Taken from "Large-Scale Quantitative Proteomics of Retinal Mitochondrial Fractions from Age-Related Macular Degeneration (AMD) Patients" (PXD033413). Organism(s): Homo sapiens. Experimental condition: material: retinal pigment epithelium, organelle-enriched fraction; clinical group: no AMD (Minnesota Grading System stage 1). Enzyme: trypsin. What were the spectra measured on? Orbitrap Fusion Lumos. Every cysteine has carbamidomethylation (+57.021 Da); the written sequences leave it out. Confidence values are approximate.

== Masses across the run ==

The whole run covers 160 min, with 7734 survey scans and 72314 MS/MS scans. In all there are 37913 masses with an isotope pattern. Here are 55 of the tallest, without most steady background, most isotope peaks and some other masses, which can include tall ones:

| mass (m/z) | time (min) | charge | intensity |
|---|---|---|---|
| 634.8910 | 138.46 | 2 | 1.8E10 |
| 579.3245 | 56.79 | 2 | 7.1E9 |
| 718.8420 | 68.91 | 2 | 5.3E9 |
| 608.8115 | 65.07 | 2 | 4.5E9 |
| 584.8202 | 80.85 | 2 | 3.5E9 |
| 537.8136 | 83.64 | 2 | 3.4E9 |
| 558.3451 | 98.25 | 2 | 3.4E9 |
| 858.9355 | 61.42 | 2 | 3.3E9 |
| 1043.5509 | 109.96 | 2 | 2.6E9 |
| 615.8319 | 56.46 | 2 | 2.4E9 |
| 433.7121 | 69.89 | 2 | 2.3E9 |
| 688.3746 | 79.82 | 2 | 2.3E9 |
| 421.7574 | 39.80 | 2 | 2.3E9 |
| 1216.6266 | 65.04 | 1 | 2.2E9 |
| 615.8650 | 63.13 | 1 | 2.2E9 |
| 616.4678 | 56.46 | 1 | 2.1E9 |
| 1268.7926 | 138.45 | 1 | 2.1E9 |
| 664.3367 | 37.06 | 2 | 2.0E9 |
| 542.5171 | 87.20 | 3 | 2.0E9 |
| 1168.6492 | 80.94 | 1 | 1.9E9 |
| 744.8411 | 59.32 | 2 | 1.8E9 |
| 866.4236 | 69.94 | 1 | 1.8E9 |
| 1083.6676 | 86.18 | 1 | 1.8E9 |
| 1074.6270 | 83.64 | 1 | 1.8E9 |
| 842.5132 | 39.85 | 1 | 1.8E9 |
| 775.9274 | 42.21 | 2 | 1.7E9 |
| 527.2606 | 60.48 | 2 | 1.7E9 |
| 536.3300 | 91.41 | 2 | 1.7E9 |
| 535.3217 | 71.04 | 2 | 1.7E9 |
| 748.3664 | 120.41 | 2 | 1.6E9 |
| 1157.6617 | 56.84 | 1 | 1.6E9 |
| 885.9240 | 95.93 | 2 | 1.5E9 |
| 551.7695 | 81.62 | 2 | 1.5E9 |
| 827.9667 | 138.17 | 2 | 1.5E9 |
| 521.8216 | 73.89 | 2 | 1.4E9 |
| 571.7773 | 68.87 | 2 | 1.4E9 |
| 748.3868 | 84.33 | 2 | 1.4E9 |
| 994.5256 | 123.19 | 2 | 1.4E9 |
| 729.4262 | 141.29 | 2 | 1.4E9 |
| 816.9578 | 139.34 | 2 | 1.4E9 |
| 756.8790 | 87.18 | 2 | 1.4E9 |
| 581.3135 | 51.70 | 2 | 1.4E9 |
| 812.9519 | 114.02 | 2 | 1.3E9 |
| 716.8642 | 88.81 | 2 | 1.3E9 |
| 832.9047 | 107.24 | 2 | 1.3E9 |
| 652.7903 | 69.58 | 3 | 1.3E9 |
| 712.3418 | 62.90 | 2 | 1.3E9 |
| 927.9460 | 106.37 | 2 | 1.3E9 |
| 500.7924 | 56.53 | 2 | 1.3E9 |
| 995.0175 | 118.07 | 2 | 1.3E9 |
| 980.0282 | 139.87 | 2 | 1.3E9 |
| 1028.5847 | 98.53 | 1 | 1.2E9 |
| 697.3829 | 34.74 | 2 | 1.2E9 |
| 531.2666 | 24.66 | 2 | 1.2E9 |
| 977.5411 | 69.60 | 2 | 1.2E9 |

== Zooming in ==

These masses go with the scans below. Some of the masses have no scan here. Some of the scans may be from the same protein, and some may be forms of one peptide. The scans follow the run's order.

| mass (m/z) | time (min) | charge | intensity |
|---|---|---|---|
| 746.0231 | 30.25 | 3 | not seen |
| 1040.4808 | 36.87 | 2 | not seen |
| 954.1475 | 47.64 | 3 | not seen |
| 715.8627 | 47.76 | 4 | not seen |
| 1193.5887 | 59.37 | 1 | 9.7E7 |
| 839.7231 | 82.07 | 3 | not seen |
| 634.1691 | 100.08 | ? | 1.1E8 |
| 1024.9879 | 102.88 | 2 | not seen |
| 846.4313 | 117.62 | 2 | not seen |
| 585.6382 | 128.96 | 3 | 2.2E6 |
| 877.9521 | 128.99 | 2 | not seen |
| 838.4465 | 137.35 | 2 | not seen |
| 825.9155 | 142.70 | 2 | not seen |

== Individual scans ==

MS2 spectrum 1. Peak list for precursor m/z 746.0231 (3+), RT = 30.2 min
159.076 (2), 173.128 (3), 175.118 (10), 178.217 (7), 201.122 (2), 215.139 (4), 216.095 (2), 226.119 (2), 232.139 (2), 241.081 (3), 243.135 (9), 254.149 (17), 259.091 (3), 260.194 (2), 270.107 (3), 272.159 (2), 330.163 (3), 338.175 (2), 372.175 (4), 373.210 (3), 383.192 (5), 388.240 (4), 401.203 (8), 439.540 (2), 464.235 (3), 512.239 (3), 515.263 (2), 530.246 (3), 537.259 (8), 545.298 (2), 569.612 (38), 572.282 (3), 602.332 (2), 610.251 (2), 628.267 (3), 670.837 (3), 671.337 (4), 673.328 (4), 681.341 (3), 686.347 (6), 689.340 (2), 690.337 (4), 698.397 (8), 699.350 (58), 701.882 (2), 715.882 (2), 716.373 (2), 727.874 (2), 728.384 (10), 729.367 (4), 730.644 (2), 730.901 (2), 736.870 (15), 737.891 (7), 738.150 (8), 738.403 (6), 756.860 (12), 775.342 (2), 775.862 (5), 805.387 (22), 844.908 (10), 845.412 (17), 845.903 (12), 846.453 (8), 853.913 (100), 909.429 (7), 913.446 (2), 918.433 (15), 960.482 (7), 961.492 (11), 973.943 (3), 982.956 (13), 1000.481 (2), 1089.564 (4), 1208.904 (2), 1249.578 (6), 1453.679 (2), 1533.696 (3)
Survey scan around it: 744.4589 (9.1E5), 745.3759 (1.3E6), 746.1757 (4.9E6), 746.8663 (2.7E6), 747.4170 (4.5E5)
Peptide candidates:
* ASLEEPPDGPSAGQATGPGEGRR: 99%
Source protein: Phosphatidylserine synthase 2 (PTDSS2, Q9BVG9)
Identified fragments:
b(2) 159.076
internal-SL-CO 173.128
y(1) 175.118
internal-SL 201.122
internal-LE-CO 215.139
internal-EE-H2O 241.081
internal-LE 243.135
b(3)-H2O 254.149
internal-EE 259.091
internal-PDG 270.107
b(3) 272.159
internal-SLE 330.163
internal-LEE 372.175
a(4) 373.210
b(4)-H2O 383.192
y(3) 388.240
b(4) 401.203
b(5)-H2O 512.239
b(5) 530.246
y(14) 2+ 670.837
y(14) 2+ isotope 671.337
y(15)-H2O 2+ 690.337
y(15) 2+ 699.350
y(7) 728.384
y(16) 2+ 756.860
y(17) 2+ 805.387
y(18)-H2O 2+ 844.908
y(18)-H2O 2+ isotope 845.412
y(18) 2+ 853.913
y(19)-H2O 2+ 909.429
y(19) 2+ 918.433
y(20)-H2O 2+ 973.943
y(20) 2+ 982.956

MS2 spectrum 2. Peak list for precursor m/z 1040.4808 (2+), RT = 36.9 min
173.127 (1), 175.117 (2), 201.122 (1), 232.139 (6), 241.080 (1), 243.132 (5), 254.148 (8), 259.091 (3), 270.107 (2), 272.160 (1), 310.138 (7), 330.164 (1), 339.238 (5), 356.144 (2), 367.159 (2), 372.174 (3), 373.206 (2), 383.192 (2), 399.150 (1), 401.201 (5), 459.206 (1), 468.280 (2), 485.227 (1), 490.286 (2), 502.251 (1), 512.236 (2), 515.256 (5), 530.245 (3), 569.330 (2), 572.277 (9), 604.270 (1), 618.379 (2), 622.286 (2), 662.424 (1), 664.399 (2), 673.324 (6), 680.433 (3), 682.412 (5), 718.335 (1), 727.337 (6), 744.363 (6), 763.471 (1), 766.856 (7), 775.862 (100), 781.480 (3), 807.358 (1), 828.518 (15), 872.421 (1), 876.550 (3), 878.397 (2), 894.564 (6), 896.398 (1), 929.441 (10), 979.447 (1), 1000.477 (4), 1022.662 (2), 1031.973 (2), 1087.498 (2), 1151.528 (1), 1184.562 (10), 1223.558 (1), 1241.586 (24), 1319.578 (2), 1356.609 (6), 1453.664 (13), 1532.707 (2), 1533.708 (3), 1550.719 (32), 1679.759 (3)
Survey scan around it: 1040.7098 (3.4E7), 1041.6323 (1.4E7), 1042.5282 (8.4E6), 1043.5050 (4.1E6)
Compared with scan 1, the neutral mass is about 156.10 Da lighter. Recurring here: scan 1's b(3), b(4), b(5) and y(1). Moved by the same mass, divided by the ion's charge: scan 1's y(3) to 232.139 (y(2) here), y(7) to 572.277 (y(6) here), y(17) 2+ to 727.337 (y(16) 2+ here), y(18) 2+ to 775.862 (y(17) 2+ here).
Peptide candidates:
* ASLEEPPDGPSAGQATGPGEGR: 99%
Source protein: Phosphatidylserine synthase 2 (PTDSS2, Q9BVG9)
Identified fragments:
internal-SL-CO 173.127
y(1) 175.117
internal-SL 201.122
y(2) 232.139
internal-EE-H2O 241.080
internal-LE 243.132
b(3)-H2O 254.148
internal-EE 259.091
internal-PDG 270.107
b(3) 272.160
internal-PPD 310.138
internal-SLE 330.164
internal-EEP 356.144
internal-PPDG 367.159
internal-LEE 372.174
a(4) 373.206
b(4)-H2O 383.192
b(4) 401.201
internal-SLEE 459.206
a(5) 502.251
b(5)-H2O 512.236
y(5) 515.256
b(5) 530.245
y(6) 572.277
y(7) 673.324
y(16)-H2O 2+ 718.335
y(16) 2+ 727.337
y(8) 744.363
y(17)-H2O 2+ 766.856
y(17) 2+ 775.862
y(9) 872.421
b(9) 896.398
y(10) 929.441
y(11) 1000.477
p-NH3 2+ 1031.973
b(12) 1151.528
y(13) 1184.562
y(14) 1241.586
b(14)-NH3 1319.578
y(15) 1356.609
y(16) 1453.664
y(17)-H2O 1532.707
y(17)-H2O isotope 1533.708
y(17) 1550.719
y(18) 1679.759

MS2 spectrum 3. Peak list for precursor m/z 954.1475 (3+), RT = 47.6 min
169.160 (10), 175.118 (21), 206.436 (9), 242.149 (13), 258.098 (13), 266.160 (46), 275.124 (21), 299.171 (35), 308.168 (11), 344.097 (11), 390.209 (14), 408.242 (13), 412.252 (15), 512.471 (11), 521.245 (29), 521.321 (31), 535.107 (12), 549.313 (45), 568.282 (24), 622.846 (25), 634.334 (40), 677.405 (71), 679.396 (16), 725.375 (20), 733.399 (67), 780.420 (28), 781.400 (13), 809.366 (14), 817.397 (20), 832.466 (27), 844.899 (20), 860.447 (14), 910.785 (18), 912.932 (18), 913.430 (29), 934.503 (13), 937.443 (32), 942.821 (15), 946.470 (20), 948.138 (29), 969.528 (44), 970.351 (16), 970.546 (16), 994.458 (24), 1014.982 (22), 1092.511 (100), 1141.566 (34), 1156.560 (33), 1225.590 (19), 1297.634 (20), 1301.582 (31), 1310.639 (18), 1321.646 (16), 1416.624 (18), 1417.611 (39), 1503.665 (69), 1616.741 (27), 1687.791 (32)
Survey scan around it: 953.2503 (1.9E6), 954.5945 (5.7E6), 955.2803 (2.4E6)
Peptide candidates:
* LQGLHKPVYHALSDCGDHVVIMNTR: 99%
Source protein: Large ribosomal subunit protein uL13m (MRPL13, Q9BYD1)
Identified fragments:
y(1) 175.118
b(2) 242.149
b(5)-H2O 2+ 266.160
b(3) 299.171
internal-GLH 308.168
y(3) 390.209
b(4) 412.252
y(4) 521.245
a(5) 521.321
b(5) 549.313
internal-PVYHA 568.282
b(11) 2+ 622.846
y(5) 634.334
b(6) 677.405
b(12) 2+ 679.396
y(6) 733.399
b(14) 2+ 780.420
y(7) 832.466
b(15) 2+ 860.447
y(16) 2+ 912.932
y(16) 2+ isotope 913.430
b(17)-H2O 2+ 937.443
b(17) 2+ 946.470
p-H2O 3+ 948.138
y(8) 969.528
y(17) 2+ 994.458
b(18) 2+ 1014.982
y(19) 2+ 1092.511
y(10) 1141.566
y(20) 2+ 1156.560
y(12) 1416.624
y(13) 1503.665
y(14) 1616.741
y(15) 1687.791

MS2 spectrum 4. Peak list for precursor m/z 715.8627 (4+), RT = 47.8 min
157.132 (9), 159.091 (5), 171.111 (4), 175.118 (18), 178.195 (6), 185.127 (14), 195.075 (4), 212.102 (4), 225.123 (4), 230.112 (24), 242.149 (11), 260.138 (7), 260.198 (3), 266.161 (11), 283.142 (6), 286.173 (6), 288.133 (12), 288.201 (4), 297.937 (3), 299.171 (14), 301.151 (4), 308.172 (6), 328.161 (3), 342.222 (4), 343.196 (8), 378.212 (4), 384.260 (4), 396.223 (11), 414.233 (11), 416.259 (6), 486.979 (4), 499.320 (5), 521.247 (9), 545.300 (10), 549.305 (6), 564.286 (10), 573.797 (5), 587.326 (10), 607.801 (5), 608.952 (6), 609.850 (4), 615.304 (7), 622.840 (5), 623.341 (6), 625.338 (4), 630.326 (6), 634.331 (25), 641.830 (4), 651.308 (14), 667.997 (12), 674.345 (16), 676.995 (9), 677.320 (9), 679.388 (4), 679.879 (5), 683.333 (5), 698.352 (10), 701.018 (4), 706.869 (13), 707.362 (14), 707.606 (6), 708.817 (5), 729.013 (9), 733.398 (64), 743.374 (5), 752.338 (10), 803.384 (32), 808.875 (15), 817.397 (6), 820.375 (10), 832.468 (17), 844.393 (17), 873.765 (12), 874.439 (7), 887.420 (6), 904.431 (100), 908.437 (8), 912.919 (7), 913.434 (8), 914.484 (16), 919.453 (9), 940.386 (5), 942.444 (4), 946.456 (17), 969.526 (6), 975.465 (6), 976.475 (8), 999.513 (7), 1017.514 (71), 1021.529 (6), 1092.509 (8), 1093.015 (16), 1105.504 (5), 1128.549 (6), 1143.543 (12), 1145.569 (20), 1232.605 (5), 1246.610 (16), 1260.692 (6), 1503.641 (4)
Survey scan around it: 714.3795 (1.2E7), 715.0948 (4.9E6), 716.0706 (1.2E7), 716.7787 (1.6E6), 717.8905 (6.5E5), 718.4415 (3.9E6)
Same neutral mass as scan 3, in a different charge state and at about the same time. Recurring here: scan 3's y(4), y(5), y(6), y(7), y(8), y(13), y(16) 2+ and y(19) 2+.
Peptide candidates:
* LQGLHKPVYHALSDCGDHVVIMNTR: 99%
Source protein: Large ribosomal subunit protein uL13m (MRPL13, Q9BYD1)
Identified fragments:
y(1) 175.118
b(2)-NH3 225.123
b(2) 242.149
b(3) 299.171
internal-GLH 308.172
y(4) 521.247
b(5) 549.305
b(10) 2+ 587.326
y(16) 3+ 608.952
b(11) 2+ 622.840
b(11) 2+ isotope 623.341
y(5) 634.331
y(11) 2+ 651.308
b(18) 3+ 676.995
b(12) 2+ 679.388
y(12) 2+ 708.817
y(6) 733.398
y(13) 2+ 752.338
y(14) 2+ 808.875
y(7) 832.468
y(15) 2+ 844.393
y(23) 3+ 873.765
y(16) 2+ 912.919
b(17) 2+ 946.456
y(8) 969.526
y(19) 2+ 1092.509
y(19) 2+ isotope 1093.015
y(13) 1503.641

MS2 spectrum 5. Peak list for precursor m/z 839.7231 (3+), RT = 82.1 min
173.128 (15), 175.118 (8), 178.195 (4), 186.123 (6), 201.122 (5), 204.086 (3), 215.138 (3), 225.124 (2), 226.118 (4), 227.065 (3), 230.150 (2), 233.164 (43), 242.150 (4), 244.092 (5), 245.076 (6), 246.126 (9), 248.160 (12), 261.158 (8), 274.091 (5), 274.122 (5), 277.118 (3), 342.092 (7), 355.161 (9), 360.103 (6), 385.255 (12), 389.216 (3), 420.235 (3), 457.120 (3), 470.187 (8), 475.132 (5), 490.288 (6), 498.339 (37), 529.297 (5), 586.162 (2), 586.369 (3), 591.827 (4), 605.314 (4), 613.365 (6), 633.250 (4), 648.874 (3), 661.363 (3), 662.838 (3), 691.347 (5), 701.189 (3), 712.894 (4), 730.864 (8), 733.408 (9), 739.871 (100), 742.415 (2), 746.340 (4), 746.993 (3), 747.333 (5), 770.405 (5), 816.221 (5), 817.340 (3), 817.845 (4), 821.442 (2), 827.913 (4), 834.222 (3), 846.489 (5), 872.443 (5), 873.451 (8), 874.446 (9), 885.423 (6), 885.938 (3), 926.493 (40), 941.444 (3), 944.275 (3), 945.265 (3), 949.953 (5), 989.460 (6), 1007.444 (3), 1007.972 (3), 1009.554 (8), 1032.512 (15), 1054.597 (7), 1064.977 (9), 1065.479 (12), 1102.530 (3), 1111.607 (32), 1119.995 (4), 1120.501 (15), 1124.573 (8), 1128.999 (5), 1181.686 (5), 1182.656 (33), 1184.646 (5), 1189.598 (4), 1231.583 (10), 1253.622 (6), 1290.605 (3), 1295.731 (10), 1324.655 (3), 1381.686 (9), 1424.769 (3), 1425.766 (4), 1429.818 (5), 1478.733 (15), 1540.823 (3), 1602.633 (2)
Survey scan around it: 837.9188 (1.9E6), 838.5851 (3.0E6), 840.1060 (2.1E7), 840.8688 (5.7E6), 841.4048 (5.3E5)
Peptide candidates:
* FLQDDEDDDELAGKSPEDLPLR: 99%
Source protein: Wolframin (WFS1, O76024)
Identified fragments:
y(1) 175.118
a(2) 233.164
internal-LAG 242.150
b(2) 261.158
internal-DDE-H2O 342.092
internal-DDE 360.103
y(3) 385.255
b(3) 389.216
y(7) 2+ 420.235
internal-DDED 475.132
y(4) 498.339
y(11) 2+ 591.827
y(5) 613.365
y(13) 2+ 712.894
y(6) 742.415
y(14) 2+ 770.405
y(7)-H2O 821.442
y(15) 2+ 827.913
y(16) 2+ 885.423
y(8) 926.493
y(17)-NH3 2+ 941.444
y(17) 2+ 949.953
y(9) 1054.597
y(19) 2+ 1064.977
y(19) 2+ isotope 1065.479
y(10) 1111.607
y(20)-H2O 2+ 1119.995
y(20)-NH3 2+ 1120.501
y(20) 2+ 1128.999
y(11) 1182.656
y(12) 1295.731
y(13) 1424.769
y(13) isotope 1425.766

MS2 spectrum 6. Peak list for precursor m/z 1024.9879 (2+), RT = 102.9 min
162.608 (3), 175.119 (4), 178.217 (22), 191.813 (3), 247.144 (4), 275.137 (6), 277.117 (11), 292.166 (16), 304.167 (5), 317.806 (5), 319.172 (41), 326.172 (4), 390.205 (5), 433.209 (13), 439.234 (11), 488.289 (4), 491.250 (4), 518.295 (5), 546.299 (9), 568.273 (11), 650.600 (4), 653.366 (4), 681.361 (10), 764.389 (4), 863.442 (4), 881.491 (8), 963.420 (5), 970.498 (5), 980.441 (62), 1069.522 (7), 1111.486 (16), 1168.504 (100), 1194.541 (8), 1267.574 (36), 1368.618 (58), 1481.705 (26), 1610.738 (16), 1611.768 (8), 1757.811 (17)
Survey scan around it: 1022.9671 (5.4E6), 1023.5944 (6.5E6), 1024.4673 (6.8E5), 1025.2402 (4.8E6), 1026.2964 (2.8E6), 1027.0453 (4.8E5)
Peptide candidates:
* YKFEITVGMPFSSGADGSR: 99%
Source protein: Wolframin (WFS1, O76024)
Identified fragments:
y(1) 175.119
b(2)-NH3 275.137
internal-FE 277.117
b(2) 292.166
y(3) 319.172
internal-FEI 390.205
b(3) 439.234
internal-FEIT 491.250
internal-KFEI 518.295
b(4) 568.273
a(5) 653.366
b(5) 681.361
b(6)-H2O 764.389
y(10)-NH3 963.420
y(10) 980.441
y(11) 1111.486
y(12) 1168.504
y(13) 1267.574
y(14) 1368.618
y(15) 1481.705
y(16) 1610.738
y(17) 1757.811

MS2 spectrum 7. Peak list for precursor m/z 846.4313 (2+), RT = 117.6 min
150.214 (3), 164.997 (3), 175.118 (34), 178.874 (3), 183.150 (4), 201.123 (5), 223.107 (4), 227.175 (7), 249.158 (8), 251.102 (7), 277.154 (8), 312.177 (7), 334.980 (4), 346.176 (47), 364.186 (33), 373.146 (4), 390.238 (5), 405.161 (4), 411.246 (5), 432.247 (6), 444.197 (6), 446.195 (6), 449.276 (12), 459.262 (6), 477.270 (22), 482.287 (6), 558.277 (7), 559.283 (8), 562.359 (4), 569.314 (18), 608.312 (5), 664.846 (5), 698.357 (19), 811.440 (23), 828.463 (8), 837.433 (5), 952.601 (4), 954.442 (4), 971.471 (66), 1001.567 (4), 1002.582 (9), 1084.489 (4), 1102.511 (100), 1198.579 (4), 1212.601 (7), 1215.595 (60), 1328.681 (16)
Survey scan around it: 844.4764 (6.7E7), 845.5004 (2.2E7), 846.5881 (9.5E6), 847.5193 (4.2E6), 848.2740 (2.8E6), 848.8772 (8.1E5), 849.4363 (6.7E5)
Peptide candidates:
* LSYLLMCLESAVHR: 99%
Source protein: Golgi apparatus protein 1 (GLG1, Q92896)
Identified fragments:
y(1) 175.118
b(2) 201.123
internal-SY-CO 223.107
internal-LL 227.175
internal-YL-CO 249.158
internal-SY 251.102
internal-YL 277.154
y(2) 312.177
b(3)-H2O 346.176
b(3) 364.186
internal-YLL 390.238
internal-LMC 405.161
y(3) 411.246
a(4) 449.276
b(4)-H2O 459.262
b(4) 477.270
y(4) 482.287
y(5) 569.314
y(11) 2+ 664.846
y(6) 698.357
y(7) 811.440
p-H2O 2+ 837.433
y(8)-NH3 954.442
y(8) 971.471
y(9) 1102.511
y(10)-NH3 1198.579
y(10) 1215.595
y(11) 1328.681

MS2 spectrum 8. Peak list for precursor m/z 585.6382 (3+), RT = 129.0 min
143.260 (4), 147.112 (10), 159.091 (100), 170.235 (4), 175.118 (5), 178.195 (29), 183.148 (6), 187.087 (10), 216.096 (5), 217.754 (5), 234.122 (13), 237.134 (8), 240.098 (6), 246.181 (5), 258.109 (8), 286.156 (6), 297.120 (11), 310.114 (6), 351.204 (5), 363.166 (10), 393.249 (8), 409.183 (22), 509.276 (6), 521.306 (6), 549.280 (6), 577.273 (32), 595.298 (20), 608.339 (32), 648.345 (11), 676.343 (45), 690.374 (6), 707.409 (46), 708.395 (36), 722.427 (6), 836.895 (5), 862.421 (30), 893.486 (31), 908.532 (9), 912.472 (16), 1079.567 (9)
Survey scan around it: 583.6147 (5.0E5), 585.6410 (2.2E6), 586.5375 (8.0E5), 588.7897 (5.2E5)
Peptide candidates:
* VHGDPAVWWVSQFVK: 99%
Source protein: Alpha-(1,6)-fucosyltransferase (FUT8, Q9BYC5)
Identified fragments:
y(1) 147.112
immonium W 159.091
internal-SQ 216.096
b(2) 237.134
y(2) 246.181
internal-VW 286.156
internal-HGD 310.114
internal-SQF 363.166
y(3) 393.249
b(4) 409.183
y(4) 521.306
a(6) 549.280
b(6) 577.273
y(5) 608.339
a(7) 648.345
b(7) 676.343
y(6) 707.409
b(8) 862.421
y(7) 893.486
y(8) 1079.567

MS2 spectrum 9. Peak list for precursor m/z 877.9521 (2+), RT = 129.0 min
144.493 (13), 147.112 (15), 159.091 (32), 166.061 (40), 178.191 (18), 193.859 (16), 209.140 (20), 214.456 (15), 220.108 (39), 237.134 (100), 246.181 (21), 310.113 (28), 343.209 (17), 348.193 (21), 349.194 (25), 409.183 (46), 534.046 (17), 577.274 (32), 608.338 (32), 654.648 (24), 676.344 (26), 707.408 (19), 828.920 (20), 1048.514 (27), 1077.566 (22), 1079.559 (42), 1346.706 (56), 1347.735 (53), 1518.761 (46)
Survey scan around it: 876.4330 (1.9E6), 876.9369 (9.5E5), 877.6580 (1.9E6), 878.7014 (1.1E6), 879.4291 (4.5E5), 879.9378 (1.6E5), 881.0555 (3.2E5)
Same neutral mass as scan 8, in a different charge state and at about the same time. The peaks in common include that scan's b(4), b(6), b(7), y(1), y(2), y(5), y(6) and y(8).
Peptide candidates:
* VHGDPAVWWVSQFVK: 99%
Source protein: Alpha-(1,6)-fucosyltransferase (FUT8, Q9BYC5)
Identified fragments:
y(1) 147.112
immonium W 159.091
a(2) 209.140
b(2) 237.134
y(2) 246.181
internal-HGD 310.113
b(4) 409.183
b(6) 577.274
y(5) 608.338
b(7) 676.344
y(6) 707.408
b(9) 1048.514
y(8) 1079.559
y(11) 1346.706
y(13) 1518.761

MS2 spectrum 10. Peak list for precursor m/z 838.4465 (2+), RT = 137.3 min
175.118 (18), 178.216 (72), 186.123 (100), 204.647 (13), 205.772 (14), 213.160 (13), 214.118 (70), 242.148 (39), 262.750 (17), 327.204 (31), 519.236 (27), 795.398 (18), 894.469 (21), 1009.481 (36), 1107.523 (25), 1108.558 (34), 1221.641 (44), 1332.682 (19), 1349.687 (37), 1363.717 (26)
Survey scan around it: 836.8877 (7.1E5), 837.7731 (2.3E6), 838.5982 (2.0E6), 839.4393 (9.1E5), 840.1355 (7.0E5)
Peptide candidates:
* NVIQLVDVLYNEEK: 99%
Source protein: Serine/threonine-protein kinase STK11 (STK11, Q15831)
Identified fragments:
a(2) 186.123
internal-VI 213.160
b(2) 214.118
b(3) 327.204
y(4) 519.236
y(6) 795.398
y(7) 894.469
y(8) 1009.481
y(9) 1108.558
y(10) 1221.641
y(11)-NH3 1332.682
y(11) 1349.687

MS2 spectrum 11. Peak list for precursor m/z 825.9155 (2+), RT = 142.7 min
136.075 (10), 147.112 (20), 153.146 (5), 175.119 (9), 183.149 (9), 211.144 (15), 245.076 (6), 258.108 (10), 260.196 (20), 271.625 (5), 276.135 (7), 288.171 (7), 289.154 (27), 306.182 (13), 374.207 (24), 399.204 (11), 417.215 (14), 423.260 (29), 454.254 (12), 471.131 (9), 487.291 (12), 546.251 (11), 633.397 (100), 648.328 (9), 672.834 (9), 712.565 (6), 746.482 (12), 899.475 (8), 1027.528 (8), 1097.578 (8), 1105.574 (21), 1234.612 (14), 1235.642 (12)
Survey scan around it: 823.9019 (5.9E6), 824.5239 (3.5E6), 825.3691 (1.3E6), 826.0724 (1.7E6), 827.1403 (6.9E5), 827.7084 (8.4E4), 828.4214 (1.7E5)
Peptide candidates:
* [Formyl]-LFQEDDEIPLYLK: 85%
Source protein: Cytochrome c oxidase subunit 7A2, mitochondrial (COX7A2, P14406)
Identified fragments:
immonium Y 136.075
y(1) 147.112
internal-IP-CO 183.149
internal-IP 211.144
internal-ED 245.076
internal-QE 258.108
y(2) 260.196
internal-FQ 276.135
b(2) 289.154
internal-PLY 374.207
b(3)-H2O 399.204
b(3) 417.215
y(3) 423.260
internal-IPLY 487.291
b(4) 546.251
y(5) 633.397
y(11)-H2O 2+ 672.834
y(6) 746.482
y(9) 1105.574
y(10) 1234.612

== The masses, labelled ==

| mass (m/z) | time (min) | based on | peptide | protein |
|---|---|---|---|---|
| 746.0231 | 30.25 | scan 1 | ASLEEPPDGPSAGQATGPGEGRR | PTDSS2 |
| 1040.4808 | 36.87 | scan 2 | ASLEEPPDGPSAGQATGPGEGR | PTDSS2 |
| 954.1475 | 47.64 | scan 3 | LQGLHKPVYHALSDCGDHVVIMNTR | MRPL13 |
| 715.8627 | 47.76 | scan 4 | LQGLHKPVYHALSDCGDHVVIMNTR | MRPL13 |
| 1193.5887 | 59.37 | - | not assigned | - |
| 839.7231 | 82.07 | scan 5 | FLQDDEDDDELAGKSPEDLPLR | WFS1 |
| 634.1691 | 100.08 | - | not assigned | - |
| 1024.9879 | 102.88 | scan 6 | YKFEITVGMPFSSGADGSR | WFS1 |
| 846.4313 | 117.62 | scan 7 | LSYLLMCLESAVHR | GLG1 |
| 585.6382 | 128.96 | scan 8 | VHGDPAVWWVSQFVK | FUT8 |
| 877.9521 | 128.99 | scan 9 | VHGDPAVWWVSQFVK | FUT8 |
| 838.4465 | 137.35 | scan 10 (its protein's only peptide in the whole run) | NVIQLVDVLYNEEK | STK11 (rests on one peptide) |
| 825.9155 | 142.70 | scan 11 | [Formyl]-LFQEDDEIPLYLK | COX7A2 |

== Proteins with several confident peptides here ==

- Scans 1 and 2: 2 peptides of Phosphatidylserine synthase 2 (PTDSS2, Q9BVG9). These scans cover residues 23-45 of its 487 residues.
- Scans 5 and 6: 2 peptides of Wolframin (WFS1, O76024). These scans cover residues 264-285 and 773-791 of its 890 residues.